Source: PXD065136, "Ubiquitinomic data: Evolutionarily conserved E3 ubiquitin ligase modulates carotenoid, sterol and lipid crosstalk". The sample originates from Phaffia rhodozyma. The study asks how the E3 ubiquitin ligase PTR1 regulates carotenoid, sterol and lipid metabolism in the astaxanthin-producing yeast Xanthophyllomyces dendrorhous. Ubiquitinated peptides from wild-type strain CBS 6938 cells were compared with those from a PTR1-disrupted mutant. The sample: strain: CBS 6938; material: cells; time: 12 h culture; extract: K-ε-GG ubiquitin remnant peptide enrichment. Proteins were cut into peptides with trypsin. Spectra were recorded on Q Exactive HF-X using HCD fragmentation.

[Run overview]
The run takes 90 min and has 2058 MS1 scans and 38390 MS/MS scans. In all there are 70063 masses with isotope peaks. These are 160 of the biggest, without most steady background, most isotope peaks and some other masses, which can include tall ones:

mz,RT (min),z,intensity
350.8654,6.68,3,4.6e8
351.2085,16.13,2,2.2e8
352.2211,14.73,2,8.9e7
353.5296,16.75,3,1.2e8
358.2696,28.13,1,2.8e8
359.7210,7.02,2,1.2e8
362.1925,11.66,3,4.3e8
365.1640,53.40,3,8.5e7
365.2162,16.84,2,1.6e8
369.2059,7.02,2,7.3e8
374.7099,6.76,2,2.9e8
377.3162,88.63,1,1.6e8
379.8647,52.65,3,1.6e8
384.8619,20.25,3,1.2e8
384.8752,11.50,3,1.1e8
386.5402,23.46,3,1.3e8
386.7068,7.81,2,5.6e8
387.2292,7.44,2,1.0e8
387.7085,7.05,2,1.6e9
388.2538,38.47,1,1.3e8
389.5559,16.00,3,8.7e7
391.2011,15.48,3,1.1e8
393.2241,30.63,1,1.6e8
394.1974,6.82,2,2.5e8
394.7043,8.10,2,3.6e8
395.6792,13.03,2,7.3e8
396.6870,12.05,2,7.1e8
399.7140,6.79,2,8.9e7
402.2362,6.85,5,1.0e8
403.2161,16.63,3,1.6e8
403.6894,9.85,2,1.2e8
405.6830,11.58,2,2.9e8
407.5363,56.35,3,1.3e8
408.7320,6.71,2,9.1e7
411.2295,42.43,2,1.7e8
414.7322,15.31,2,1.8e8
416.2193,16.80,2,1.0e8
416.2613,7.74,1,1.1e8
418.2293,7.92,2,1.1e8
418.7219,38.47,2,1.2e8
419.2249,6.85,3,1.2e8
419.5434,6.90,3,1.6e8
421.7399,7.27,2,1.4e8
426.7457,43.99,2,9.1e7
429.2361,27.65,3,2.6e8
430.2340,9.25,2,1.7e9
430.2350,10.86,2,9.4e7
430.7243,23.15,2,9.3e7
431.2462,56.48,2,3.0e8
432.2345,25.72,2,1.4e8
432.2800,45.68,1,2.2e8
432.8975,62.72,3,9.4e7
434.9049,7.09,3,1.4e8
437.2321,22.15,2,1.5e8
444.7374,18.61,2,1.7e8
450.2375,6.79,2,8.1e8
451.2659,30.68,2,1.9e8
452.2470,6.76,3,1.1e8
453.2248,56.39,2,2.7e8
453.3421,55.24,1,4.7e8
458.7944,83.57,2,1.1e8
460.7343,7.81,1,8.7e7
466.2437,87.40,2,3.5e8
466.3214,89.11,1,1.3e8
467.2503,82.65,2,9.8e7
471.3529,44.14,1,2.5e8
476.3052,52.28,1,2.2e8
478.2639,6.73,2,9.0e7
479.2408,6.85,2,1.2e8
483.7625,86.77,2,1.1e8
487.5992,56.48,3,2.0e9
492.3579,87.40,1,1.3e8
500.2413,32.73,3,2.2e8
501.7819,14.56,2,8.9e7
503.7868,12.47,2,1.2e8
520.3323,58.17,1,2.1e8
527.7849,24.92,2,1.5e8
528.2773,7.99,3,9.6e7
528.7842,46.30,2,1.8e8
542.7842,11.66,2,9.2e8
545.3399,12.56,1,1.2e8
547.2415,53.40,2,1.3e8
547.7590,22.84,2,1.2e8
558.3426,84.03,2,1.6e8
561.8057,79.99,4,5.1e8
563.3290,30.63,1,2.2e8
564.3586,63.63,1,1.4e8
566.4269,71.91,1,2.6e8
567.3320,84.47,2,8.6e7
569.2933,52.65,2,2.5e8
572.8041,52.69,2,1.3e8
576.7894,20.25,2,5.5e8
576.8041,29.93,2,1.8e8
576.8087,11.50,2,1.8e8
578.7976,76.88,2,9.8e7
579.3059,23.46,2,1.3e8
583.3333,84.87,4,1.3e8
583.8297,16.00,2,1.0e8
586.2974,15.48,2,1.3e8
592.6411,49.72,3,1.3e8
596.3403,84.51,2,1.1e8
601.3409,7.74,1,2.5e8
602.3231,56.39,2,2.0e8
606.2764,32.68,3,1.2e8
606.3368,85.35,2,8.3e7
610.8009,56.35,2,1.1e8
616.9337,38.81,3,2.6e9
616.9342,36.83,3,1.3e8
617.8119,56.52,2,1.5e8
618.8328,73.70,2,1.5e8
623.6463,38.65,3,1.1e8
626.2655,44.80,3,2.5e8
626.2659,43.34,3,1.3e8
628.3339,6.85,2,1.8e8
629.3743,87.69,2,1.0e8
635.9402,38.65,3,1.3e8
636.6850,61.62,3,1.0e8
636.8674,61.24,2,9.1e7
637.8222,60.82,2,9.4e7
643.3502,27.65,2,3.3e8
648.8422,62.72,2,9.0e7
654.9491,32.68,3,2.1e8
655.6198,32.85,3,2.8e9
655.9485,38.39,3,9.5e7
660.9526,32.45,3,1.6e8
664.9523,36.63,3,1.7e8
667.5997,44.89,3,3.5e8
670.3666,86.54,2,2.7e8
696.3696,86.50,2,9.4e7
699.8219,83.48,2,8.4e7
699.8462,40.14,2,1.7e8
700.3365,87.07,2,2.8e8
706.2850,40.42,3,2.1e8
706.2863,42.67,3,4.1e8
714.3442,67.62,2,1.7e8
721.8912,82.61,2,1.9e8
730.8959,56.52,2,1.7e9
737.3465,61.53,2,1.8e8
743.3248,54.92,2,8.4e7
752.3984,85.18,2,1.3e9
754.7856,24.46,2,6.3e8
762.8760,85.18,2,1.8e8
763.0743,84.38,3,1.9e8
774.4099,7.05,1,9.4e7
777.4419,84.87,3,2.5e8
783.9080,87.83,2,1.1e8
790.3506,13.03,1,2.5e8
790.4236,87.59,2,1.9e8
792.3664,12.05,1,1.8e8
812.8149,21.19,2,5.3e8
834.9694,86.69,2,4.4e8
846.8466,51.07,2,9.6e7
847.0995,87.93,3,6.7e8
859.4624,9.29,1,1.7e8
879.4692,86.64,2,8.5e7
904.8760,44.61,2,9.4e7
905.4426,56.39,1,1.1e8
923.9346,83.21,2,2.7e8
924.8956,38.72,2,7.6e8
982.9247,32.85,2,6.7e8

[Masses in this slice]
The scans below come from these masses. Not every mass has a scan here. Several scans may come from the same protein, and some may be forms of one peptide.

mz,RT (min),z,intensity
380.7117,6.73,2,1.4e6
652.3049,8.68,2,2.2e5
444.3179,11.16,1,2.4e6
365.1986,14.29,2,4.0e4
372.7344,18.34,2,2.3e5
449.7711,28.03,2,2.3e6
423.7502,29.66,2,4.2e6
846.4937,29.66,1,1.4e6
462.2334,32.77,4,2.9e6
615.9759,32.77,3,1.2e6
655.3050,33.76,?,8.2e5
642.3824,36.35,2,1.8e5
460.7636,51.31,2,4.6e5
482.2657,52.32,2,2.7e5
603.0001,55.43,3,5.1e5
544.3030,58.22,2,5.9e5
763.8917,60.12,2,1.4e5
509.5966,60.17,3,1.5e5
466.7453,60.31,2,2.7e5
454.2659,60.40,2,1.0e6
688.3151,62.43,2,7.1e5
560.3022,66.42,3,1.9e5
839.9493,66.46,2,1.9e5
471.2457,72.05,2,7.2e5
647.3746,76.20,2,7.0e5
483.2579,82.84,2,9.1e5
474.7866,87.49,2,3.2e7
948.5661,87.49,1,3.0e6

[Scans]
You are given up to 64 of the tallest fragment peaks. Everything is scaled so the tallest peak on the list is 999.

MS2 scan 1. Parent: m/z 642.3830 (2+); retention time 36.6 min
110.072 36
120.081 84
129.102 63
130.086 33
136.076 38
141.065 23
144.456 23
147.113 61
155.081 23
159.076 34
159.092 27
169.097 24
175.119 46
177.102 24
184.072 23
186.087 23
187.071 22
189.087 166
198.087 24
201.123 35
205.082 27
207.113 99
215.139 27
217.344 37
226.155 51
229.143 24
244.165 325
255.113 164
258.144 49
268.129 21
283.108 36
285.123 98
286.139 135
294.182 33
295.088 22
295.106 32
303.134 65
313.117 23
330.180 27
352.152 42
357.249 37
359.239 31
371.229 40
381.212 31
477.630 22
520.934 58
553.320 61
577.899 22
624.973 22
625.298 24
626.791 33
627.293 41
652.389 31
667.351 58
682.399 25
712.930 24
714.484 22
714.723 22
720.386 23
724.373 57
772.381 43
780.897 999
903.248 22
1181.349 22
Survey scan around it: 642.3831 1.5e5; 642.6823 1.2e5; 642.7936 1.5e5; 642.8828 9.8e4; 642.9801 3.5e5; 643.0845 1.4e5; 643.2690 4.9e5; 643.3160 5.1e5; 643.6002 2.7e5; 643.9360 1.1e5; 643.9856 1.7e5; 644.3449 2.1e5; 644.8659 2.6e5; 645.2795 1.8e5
Peptide call: unidentified

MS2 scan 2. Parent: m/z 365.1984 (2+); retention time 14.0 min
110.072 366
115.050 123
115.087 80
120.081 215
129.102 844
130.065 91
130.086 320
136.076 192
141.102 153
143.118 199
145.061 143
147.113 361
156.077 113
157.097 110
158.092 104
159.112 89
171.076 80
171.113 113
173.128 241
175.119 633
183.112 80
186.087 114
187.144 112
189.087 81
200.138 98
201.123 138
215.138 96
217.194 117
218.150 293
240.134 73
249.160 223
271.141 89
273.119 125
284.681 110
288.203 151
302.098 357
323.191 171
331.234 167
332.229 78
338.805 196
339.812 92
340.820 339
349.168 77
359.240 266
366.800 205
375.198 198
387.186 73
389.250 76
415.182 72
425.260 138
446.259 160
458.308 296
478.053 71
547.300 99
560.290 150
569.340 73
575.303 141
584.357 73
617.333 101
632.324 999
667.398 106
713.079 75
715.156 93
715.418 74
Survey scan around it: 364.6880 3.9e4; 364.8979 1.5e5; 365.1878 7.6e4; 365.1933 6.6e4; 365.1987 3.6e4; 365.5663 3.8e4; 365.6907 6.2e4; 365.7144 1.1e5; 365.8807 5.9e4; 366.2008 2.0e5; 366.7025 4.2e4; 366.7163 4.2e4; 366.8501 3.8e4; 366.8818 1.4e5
Peptide call: none found

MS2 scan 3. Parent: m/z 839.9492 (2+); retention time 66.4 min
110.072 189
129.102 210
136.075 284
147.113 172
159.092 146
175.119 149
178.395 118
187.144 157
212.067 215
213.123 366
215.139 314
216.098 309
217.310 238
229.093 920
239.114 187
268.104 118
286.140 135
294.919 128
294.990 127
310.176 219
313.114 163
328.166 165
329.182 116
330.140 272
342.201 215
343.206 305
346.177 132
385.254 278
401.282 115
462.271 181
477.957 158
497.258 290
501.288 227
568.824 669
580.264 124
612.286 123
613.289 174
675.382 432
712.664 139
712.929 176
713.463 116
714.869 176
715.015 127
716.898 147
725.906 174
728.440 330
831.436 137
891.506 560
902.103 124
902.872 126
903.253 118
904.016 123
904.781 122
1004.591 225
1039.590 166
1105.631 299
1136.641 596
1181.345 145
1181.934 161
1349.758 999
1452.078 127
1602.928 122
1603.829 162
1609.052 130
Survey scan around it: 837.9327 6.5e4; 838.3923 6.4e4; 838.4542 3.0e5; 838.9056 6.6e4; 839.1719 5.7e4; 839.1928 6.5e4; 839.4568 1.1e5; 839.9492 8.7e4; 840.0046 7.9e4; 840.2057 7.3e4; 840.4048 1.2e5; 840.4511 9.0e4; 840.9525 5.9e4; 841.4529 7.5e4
Peptide call: NNTPFTIYGTGKPLR - firm, 99%
What each peak is:
Y immonium: 136.075
y1: 175.119
b2-NH3: 212.067
internal GTG: 216.098
b2: 229.093
b3-NH3: 313.114
internal TPF-H2O: 328.166
b3: 330.140
internal TPF: 346.177
y3: 385.254
y12²⁺: 675.382
y13-H2O²⁺: 716.898
y13²⁺: 725.906
y7: 728.440
parent-NH3²⁺: 831.436
y8: 891.506
y9: 1004.591
y10: 1105.631
y12: 1349.758

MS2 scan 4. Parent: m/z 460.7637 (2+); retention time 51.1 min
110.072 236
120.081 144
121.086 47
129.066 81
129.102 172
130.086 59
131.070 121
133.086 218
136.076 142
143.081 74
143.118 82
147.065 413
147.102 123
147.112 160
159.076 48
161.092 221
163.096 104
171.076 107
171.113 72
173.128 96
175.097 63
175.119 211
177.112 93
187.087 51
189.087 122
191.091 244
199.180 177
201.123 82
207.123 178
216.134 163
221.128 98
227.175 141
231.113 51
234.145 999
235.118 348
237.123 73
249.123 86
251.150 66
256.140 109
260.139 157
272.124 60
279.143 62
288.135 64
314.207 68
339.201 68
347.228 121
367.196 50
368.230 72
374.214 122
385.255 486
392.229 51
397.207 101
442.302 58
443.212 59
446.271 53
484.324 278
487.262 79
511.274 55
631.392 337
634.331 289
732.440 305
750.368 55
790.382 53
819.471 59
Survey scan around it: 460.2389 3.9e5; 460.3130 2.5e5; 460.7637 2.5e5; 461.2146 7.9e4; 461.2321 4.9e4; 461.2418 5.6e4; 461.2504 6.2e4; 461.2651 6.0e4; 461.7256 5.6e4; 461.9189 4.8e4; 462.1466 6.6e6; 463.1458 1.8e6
Peptide call: TSTFVPLR - firm, 99%
What each peak is:
F immonium: 120.081
a2: 161.092
b2-H2O: 171.076
y1: 175.119
b2: 189.087
b3-H2O: 272.124
y3-NH3: 368.230
y3: 385.255
y4: 484.324
y5: 631.392
y6: 732.440
y7: 819.471

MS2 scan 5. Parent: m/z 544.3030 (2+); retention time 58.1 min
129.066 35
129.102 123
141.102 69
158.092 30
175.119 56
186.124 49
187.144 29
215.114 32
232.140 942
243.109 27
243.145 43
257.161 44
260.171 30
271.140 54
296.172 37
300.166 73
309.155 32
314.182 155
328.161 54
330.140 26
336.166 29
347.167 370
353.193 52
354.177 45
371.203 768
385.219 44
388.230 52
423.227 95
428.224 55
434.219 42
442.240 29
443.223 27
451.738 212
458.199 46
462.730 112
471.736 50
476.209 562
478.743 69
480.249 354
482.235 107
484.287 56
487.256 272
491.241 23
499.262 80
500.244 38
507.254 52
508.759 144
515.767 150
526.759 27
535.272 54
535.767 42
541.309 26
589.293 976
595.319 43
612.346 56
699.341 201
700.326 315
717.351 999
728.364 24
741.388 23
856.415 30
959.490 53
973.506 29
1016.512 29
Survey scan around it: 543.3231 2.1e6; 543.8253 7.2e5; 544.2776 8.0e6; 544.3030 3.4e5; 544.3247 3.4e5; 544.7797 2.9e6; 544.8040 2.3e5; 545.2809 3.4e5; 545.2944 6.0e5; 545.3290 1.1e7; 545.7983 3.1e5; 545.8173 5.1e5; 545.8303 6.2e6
Peptide call: QGKGDGKGKGR - tentative, 50%
What each peak is:
a2: 158.092
y1: 175.119
y2-NH3: 215.114
y2: 232.140
internal GKG: 243.145
b3-H2O: 296.172
b3: 314.182
b4-H2O: 353.193
b4-NH3: 354.177
b4: 371.203
b8: 728.364

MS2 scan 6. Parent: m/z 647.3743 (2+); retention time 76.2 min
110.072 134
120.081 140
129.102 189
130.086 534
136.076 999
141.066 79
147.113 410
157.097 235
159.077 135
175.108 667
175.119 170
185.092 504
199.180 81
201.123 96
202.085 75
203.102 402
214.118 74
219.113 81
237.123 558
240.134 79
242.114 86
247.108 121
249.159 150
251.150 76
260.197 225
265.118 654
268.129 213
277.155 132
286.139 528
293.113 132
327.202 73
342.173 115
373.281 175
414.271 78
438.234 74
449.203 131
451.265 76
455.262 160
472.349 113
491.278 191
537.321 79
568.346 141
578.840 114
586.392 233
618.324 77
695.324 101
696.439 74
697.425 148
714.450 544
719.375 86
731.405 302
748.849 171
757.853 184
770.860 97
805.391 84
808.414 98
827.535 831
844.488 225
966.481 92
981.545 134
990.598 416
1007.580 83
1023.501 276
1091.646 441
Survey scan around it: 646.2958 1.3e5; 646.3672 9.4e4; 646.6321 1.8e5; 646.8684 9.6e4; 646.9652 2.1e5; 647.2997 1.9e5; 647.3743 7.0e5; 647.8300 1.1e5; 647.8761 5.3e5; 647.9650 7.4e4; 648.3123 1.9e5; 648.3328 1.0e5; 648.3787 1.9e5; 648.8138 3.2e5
Peptide call: TTTYIQNVLIK - firm, 99%
What each peak is:
y1-H2O: 129.102
y1-NH3: 130.086
Y immonium: 136.076
y1: 147.113
a2: 175.108
b2-H2O: 185.092
b2: 203.102
internal NV: 214.118
internal TY-CO: 237.123
internal TY-H2O: 247.108
internal YI-CO: 249.159
y2: 260.197
internal TY: 265.118
internal YI: 277.155
b3-H2O: 286.139
internal NVL: 327.202
y3: 373.281
y7²⁺: 414.271
b4-H2O: 449.203
internal IQNV: 455.262
y4: 472.349
y9-H2O²⁺: 537.321
y5: 586.392
y6-NH3: 697.425
y6: 714.450
y7: 827.535
y8: 990.598
y9: 1091.646
Looks chimeric with: SIIHLVTELNR, 2+, precursor 647.88. Ions: y1 175.119, b2 201.123, b4 451.265, y6 731.405, y7 844.488, y8 981.545

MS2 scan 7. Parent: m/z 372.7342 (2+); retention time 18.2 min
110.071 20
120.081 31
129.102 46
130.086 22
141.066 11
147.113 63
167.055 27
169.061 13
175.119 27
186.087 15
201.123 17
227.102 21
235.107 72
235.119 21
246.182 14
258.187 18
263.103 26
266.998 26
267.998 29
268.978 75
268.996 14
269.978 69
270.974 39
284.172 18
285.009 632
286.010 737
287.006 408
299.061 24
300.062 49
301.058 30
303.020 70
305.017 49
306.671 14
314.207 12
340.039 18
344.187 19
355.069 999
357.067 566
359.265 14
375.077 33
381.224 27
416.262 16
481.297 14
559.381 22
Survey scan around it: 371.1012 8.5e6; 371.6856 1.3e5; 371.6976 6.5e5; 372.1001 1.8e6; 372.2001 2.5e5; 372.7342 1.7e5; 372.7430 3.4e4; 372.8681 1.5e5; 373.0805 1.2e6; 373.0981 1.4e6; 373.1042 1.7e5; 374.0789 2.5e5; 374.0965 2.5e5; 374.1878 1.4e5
Peptide call: GQTVLVK - good, 90%
What each peak is:
y1-H2O: 129.102
y1-NH3: 130.086
y1: 147.113
b2-NH3: 169.061
b2: 186.087
y2: 246.182
y3: 359.265
y5: 559.381

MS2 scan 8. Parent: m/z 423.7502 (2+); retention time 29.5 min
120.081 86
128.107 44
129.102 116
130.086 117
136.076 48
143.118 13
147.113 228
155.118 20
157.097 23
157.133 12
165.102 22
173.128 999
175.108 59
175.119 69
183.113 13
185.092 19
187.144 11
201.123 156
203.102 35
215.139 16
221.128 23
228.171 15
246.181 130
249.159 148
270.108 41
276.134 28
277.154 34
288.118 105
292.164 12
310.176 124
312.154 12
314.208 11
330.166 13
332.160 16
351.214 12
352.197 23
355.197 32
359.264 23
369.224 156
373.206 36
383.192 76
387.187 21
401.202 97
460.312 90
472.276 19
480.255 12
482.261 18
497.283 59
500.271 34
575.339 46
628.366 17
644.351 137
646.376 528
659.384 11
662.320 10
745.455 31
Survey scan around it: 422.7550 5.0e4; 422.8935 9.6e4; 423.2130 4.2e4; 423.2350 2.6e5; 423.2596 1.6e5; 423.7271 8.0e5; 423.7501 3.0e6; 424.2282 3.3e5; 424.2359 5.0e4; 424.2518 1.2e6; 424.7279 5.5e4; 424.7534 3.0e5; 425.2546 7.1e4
Peptide call: TVADTIVK - firm, 99%
What each peak is:
y1-H2O: 129.102
y1-NH3: 130.086
y1: 147.113
a2: 173.128
b2-H2O: 183.113
internal TI-CO: 187.144
b2: 201.123
internal TI: 215.139
y2-H2O: 228.171
y2: 246.181
internal ADT-H2O: 270.108
internal ADT: 288.118
internal DTI-H2O: 312.154
internal TIV: 314.208
internal DTI: 330.166
y3: 359.264
b4: 387.187
internal ADTI: 401.202
y4: 460.312
y5: 575.339
y6-H2O: 628.366
y6: 646.376

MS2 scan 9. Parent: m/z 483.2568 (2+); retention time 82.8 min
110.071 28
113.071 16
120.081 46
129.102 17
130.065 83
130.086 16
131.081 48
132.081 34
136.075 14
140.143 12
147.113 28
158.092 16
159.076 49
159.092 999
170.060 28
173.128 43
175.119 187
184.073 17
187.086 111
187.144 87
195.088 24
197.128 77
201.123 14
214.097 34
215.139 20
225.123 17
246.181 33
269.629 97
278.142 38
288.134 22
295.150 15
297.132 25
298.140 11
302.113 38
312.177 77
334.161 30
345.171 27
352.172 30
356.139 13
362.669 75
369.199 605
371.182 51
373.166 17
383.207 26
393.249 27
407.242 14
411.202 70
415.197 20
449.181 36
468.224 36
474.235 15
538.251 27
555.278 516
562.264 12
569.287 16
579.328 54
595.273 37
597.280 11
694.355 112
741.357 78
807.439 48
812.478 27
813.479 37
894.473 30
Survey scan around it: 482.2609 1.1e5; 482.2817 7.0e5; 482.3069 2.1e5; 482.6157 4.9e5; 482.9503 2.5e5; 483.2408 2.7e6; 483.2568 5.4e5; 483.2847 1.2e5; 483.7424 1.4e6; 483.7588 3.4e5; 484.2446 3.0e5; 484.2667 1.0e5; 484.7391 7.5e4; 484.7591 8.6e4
Peptide call: ASIDWFVK - firm, 99%
What each peak is:
F immonium: 120.081
y1-H2O: 129.102
y1-NH3: 130.086
a2: 131.081
y1: 147.113
b2: 159.076
W immonium: 159.092
y2: 246.181
y3: 393.249
internal IDW: 415.197
internal DWF: 449.181
internal IDWF: 562.264
y4: 579.328
y5: 694.355
y6: 807.439
y7: 894.473

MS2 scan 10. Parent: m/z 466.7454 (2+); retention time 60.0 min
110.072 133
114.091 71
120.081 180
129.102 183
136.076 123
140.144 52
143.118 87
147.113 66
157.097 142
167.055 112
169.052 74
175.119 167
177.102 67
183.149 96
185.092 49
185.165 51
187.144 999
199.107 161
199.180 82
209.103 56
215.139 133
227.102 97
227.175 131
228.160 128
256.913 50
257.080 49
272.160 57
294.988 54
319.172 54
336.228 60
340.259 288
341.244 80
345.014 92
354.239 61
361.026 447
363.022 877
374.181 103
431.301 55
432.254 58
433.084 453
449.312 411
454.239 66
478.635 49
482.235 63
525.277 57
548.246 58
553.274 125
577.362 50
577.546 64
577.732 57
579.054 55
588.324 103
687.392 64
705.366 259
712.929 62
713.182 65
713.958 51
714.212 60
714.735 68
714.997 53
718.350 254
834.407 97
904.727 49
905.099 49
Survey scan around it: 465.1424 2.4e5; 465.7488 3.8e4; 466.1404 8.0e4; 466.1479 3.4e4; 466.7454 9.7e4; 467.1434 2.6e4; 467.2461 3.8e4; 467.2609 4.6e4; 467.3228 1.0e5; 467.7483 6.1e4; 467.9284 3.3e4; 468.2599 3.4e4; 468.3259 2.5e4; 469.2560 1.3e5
Peptide call: no peptide assigned

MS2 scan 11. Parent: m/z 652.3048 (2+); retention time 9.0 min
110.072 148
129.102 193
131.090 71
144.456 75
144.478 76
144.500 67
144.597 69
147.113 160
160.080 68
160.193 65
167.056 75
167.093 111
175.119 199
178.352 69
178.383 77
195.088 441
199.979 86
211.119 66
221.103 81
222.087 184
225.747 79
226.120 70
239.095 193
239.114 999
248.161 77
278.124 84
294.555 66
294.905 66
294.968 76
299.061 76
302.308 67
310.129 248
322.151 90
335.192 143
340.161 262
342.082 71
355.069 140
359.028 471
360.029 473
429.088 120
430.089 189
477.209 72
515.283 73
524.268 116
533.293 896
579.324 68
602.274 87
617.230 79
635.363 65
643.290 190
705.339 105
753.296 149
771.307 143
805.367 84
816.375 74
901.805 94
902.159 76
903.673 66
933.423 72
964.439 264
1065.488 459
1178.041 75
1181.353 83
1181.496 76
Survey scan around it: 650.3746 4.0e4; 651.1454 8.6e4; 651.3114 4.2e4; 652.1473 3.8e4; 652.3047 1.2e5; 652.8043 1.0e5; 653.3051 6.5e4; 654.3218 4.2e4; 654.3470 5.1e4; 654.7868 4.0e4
Peptide call: THTMQGDPTSTK - good, 90%
What each peak is:
H immonium: 110.072
y1-H2O: 129.102
y1: 147.113
a2: 211.119
b2-H2O: 221.103
b2: 239.114
y2: 248.161
b3-H2O: 322.151
y3: 335.192
b3: 340.161
y5-H2O: 515.283
y5: 533.293
parent-H2O²⁺: 643.290
y7: 705.339
b7-H2O: 753.296
b7: 771.307
y8-NH3: 816.375
y9: 964.439
y10: 1065.488

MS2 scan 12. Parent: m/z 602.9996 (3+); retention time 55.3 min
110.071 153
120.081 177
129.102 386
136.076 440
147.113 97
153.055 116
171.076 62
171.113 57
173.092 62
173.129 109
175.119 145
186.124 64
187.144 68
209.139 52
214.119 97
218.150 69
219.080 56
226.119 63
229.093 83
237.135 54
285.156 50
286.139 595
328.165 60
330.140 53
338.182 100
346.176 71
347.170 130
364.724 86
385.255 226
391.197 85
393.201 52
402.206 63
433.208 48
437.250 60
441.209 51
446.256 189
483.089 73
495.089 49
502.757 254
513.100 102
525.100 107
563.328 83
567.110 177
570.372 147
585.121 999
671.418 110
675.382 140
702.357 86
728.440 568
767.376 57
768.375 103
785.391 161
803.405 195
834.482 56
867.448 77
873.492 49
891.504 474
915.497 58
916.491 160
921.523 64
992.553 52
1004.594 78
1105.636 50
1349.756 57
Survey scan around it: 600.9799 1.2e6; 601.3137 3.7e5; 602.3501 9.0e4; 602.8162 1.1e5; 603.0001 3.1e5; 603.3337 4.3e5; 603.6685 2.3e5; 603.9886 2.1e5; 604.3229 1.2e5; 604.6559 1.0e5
Against scan 3, the neutral mass is about 128.09 Da heavier. The peaks in common include that scan's y1, y3, y7, y8, y9, y10, y12 and y12²⁺.
Peptide call: KNNTPFTIYGTGKPLR - firm, 99%
What each peak is:
F immonium: 120.081
Y immonium: 136.076
y1: 175.119
internal GK: 186.124
b2-NH3: 226.119
internal NN: 229.093
internal TPF-H2O: 328.165
internal NNT: 330.140
internal TPF: 346.176
y7²⁺: 364.724
y3: 385.255
b7-H2O²⁺: 393.201
b7²⁺: 402.206
y8-H2O²⁺: 437.250
b4-NH3: 441.209
y8²⁺: 446.256
y5: 570.372
y6: 671.418
y12²⁺: 675.382
b6: 702.357
y7: 728.440
b7-H2O: 785.391
b7: 803.405
y8-H2O: 873.492
y8: 891.504
b8: 916.491
y9: 1004.594
y10: 1105.636
y12: 1349.756

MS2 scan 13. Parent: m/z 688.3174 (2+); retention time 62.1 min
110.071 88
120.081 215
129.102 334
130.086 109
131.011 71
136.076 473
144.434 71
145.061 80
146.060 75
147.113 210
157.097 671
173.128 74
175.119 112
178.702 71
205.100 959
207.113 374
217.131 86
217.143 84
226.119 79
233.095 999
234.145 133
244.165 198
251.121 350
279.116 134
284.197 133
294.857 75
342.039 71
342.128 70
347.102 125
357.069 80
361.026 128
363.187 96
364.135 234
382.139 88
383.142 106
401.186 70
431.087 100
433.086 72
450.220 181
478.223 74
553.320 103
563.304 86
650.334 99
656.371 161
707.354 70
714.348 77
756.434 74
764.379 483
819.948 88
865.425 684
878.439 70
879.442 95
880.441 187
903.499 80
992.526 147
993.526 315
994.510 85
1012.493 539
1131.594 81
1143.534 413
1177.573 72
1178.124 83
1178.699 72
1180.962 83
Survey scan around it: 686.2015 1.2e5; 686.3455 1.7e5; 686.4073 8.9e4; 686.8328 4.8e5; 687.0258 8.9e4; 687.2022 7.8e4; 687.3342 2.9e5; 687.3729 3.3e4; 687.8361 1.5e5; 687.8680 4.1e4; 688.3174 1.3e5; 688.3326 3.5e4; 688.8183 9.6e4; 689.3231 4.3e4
Peptide call: TMMFTGGSLSESK - firm, 99%
What each peak is:
F immonium: 120.081
y1-H2O: 129.102
y1-NH3: 130.086
internal GS: 145.061
y1: 147.113
a2: 205.100
b2: 233.095
y2: 234.145
internal MF-CO: 251.121
internal MF: 279.116
y3: 363.187
b3: 364.135
y4: 450.220
y5: 563.304
y6: 650.334
y7: 707.354
y8: 764.379
y9: 865.425
y10: 1012.493
y11: 1143.534

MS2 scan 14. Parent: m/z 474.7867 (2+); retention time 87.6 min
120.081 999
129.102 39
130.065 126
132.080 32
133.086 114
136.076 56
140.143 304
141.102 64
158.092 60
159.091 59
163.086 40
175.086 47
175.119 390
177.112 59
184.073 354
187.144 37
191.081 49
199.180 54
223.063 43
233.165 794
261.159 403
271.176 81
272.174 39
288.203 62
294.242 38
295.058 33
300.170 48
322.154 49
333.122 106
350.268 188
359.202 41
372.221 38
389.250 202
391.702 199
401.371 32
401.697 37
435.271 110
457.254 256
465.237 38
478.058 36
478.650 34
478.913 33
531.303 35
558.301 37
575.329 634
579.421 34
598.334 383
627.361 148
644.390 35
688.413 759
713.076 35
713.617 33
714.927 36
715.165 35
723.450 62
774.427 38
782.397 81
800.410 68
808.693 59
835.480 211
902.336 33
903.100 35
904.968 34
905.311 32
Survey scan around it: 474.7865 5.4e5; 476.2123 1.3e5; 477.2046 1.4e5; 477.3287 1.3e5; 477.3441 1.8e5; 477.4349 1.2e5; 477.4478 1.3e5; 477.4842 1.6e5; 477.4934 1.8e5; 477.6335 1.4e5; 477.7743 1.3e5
Peptide call: LFIWTLR - firm, 98%
What each peak is:
F immonium: 120.081
y1-NH3: 158.092
W immonium: 159.091
y1: 175.119
a2: 233.165
b2: 261.159
y2-NH3: 271.176
internal IW-CO: 272.174
y2: 288.203
internal IW: 300.170
y3-NH3: 372.221
y3: 389.250
y4-NH3: 558.301
y4: 575.329
y5: 688.413
y6: 835.480

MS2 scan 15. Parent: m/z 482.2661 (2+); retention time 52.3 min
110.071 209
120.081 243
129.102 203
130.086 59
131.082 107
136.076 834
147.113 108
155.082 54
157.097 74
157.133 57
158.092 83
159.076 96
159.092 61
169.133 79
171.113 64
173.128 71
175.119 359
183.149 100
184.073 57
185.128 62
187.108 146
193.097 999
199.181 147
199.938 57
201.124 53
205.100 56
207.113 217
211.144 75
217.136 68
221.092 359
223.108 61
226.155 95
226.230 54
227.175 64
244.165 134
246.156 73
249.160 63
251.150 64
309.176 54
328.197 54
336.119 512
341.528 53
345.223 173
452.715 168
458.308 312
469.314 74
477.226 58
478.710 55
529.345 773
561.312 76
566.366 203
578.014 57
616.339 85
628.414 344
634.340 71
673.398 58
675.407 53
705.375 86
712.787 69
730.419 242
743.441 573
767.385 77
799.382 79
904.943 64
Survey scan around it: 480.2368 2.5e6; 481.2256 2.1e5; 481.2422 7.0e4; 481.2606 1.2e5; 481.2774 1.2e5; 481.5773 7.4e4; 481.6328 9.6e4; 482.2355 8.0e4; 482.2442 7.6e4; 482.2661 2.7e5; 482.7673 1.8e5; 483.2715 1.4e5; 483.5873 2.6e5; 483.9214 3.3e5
Peptide call: GYDVAIVAR - firm, 99%
What each peak is:
Y immonium: 136.076
internal AI-CO: 157.133
y1-NH3: 158.092
internal VA: 171.113
y1: 175.119
internal AI: 185.128
a2: 193.097
b2: 221.092
y2: 246.156
y3-NH3: 328.197
b3: 336.119
y3: 345.223
y4: 458.308
y5: 529.345
y6: 628.414
y7: 743.441

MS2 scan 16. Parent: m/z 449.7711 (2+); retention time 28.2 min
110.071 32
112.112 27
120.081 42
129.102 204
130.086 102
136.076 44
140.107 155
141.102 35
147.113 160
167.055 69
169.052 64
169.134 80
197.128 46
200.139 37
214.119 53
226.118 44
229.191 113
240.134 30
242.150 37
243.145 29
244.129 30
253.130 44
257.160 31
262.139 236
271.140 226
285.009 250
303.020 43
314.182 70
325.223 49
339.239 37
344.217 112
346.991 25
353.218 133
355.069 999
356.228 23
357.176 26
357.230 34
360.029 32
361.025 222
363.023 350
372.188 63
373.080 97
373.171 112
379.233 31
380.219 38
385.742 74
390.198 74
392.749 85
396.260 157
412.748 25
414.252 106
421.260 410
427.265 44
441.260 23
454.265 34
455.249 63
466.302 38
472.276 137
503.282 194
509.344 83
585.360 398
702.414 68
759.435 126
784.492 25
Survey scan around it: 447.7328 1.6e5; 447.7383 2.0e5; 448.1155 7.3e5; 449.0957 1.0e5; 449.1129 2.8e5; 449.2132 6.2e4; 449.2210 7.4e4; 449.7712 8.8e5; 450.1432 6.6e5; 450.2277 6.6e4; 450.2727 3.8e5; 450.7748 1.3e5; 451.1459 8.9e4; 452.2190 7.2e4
Peptide call: K[GG]ALPLDK - firm, 98%
What each peak is:
y1-H2O: 129.102
y1-NH3: 130.086
y1: 147.113
y2-H2O: 244.129
y2: 262.139
b2: 314.182
b3: 427.265
parent-NH3²⁺: 441.260
y4-H2O: 454.265
y4-NH3: 455.249
y4: 472.276
y5: 585.360

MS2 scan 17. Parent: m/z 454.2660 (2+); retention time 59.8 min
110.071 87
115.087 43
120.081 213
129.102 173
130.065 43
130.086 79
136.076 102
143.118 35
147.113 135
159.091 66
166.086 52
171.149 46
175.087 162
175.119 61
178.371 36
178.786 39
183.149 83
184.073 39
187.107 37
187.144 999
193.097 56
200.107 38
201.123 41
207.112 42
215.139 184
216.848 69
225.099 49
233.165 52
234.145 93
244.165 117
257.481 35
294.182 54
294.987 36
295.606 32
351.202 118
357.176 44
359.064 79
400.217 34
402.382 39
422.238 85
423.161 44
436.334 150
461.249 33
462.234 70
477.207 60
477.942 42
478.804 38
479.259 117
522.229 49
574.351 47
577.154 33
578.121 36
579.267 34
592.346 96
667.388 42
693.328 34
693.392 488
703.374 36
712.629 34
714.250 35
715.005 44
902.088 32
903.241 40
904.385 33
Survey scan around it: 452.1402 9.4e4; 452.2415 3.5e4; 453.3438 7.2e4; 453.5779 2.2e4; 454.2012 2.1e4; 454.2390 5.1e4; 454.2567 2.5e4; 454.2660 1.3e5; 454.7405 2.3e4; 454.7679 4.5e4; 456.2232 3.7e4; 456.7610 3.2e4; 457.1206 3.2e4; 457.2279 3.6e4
Peptide call: TLTIQGFK - firm, 99%
What each peak is:
F immonium: 120.081
y1-H2O: 129.102
y1-NH3: 130.086
y1: 147.113
a2: 187.144
b2: 215.139
y2: 294.182
y3: 351.202
internal TIQG: 400.217
y4-H2O: 461.249
y4-NH3: 462.234
y4: 479.259
y5: 592.346
y6: 693.392

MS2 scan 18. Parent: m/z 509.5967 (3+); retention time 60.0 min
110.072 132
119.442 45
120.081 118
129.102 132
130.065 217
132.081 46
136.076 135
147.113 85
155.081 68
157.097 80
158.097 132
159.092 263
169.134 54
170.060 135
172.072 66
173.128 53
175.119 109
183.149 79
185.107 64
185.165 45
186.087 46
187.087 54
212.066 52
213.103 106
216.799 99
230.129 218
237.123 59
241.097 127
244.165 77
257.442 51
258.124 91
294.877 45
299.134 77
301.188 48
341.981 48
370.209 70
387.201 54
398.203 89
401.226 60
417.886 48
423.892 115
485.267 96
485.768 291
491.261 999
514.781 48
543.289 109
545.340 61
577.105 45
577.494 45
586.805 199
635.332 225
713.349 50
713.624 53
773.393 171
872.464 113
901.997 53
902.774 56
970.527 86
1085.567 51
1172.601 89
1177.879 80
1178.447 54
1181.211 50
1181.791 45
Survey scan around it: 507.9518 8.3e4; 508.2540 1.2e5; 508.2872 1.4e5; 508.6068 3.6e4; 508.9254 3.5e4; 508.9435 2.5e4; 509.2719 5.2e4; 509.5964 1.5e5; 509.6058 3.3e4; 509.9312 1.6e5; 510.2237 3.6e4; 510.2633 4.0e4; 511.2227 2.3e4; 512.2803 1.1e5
Peptide call: WAPSGGVVHSFTGPK - firm, 99%
What each peak is:
H immonium: 110.072
F immonium: 120.081
y1-H2O: 129.102
y1: 147.113
W immonium: 159.092
a2: 230.129
y2: 244.165
b2: 258.124
internal PSGG: 299.134
y3: 301.188
y7²⁺: 387.201
internal PSGGV: 398.203
y13³⁺: 423.892
y10²⁺: 514.781
y11²⁺: 543.289
y12²⁺: 586.805
y13²⁺: 635.332
y7: 773.393
y8: 872.464
y11: 1085.567
y12: 1172.601

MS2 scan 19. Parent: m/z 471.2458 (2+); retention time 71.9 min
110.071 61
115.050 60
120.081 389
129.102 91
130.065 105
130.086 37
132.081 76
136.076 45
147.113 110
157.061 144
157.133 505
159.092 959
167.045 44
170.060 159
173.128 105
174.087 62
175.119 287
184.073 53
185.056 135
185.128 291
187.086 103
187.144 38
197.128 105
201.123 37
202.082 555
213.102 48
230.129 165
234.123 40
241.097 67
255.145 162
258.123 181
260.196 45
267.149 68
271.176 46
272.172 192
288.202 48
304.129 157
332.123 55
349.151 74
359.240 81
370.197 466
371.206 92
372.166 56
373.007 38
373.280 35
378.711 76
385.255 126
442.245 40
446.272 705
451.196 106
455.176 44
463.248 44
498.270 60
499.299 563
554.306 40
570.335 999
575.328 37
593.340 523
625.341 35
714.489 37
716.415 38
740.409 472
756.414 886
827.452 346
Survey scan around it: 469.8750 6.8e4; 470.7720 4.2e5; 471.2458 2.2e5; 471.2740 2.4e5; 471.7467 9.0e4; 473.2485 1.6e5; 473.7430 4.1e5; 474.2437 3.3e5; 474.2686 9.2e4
Peptide call: SNFFSAIR - firm, 99%
What each peak is:
F immonium: 120.081
a2: 174.087
y1: 175.119
b2-H2O: 184.073
b2-NH3: 185.056
b2: 202.082
y2-NH3: 271.176
y2: 288.202
b3-NH3: 332.123
b3: 349.151
y3: 359.240
y4: 446.272
y5-H2O: 575.328
y5: 593.340
y6: 740.409

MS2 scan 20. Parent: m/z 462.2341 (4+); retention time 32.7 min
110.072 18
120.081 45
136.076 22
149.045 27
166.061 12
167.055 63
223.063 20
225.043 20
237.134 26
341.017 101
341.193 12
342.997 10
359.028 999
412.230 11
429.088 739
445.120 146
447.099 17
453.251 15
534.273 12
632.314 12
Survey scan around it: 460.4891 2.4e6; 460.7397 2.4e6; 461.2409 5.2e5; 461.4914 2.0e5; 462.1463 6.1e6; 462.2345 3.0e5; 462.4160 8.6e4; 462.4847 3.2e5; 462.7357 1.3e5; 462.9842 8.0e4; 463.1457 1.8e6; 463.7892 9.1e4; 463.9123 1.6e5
Peptide call: VHLGPPHQSNFGYAHGK - good, 90%
What each peak is:
H immonium: 110.072
F immonium: 120.081
Y immonium: 136.076
b2: 237.134
y3: 341.193
y4: 412.230
b10²⁺: 534.273
y6: 632.314

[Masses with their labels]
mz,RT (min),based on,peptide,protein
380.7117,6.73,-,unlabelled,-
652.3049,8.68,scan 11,THTMQGDPTSTK,Kinesin-like protein (A0A0F7SG36)
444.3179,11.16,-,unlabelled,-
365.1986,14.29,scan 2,unlabelled,-
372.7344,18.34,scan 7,GQTVLVK,D-aspartate oxidase (A0A0F7SW68)
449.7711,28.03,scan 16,K[GG]ALPLDK,TatD-related DNase (A0A0F7SUV5)
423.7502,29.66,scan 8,TVADTIVK,GDP-L-fucose synthase (A0A0F7SQF7)
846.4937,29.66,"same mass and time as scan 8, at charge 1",TVADTIVK,GDP-L-fucose synthase (A0A0F7SQF7)
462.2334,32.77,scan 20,VHLGPPHQSNFGYAHGK,GDP-L-fucose synthase (A0A0F7SQF7)
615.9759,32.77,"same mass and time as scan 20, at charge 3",VHLGPPHQSNFGYAHGK,GDP-L-fucose synthase (A0A0F7SQF7)
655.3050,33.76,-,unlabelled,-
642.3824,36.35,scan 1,unlabelled,-
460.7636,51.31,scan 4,TSTFVPLR,Kinesin-like protein (A0A0F7SG36)
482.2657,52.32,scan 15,GYDVAIVAR,D-aspartate oxidase (A0A0F7SW68)
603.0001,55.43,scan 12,KNNTPFTIYGTGKPLR,GDP-L-fucose synthase (A0A0F7SQF7)
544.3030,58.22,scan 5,QGKGDGKGKGR (only a guess),"TatD-related DNase (A0A0F7SUV5), if the peptide is right"
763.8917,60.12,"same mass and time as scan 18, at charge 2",WAPSGGVVHSFTGPK,TatD-related DNase (A0A0F7SUV5)
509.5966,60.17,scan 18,WAPSGGVVHSFTGPK,TatD-related DNase (A0A0F7SUV5)
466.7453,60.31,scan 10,unlabelled,-
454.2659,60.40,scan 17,TLTIQGFK,Structural maintenance of chromosomes protein (A0A0F7SUK4)
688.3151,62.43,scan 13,TMMFTGGSLSESK,TatD-related DNase (A0A0F7SUV5)
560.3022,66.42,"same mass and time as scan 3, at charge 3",NNTPFTIYGTGKPLR,GDP-L-fucose synthase (A0A0F7SQF7)
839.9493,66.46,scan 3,NNTPFTIYGTGKPLR,GDP-L-fucose synthase (A0A0F7SQF7)
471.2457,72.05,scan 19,SNFFSAIR,Structural maintenance of chromosomes protein (A0A0F7SUK4)
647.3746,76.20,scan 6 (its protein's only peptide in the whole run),TTTYIQNVLIK,FOG: PPR repeat (A0A0F7SXK4) (rests on one peptide)
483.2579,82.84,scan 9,ASIDWFVK,GDP-L-fucose synthase (A0A0F7SQF7)
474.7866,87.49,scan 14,LFIWTLR,GDP-L-fucose synthase (A0A0F7SQF7)
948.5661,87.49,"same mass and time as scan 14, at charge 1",LFIWTLR,GDP-L-fucose synthase (A0A0F7SQF7)

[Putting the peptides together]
- Scans 3, 8, 9, 12, 14 and 20: 6 peptides of GDP-L-fucose synthase (A0A0F7SQF7, Phaffia rhodozyma). These scans cover residues 133-149, 202-217, 228-234, 256-263 and 314-321 of its 332 residues.
- Scans 4 and 11: 2 peptides of Kinesin-like protein (A0A0F7SG36, Phaffia rhodozyma). These scans cover residues 104-115 and 368-375 of its 805 residues.
- Scans 7 and 15: 2 peptides of D-aspartate oxidase (A0A0F7SW68, Phaffia rhodozyma). These scans cover residues 28-36 and 206-212 of its 381 residues.
- Scans 13, 16 and 18: 3 peptides of TatD-related DNase (A0A0F7SUV5, Phaffia rhodozyma). These scans cover residues 48-60, 174-188 and 218-224 of its 322 residues. Scan 5 may belong here too.
- Scans 17 and 19: 2 peptides of Structural maintenance of chromosomes protein (A0A0F7SUK4, Phaffia rhodozyma). These scans cover residues 5-12 and 39-46 of its 1204 residues.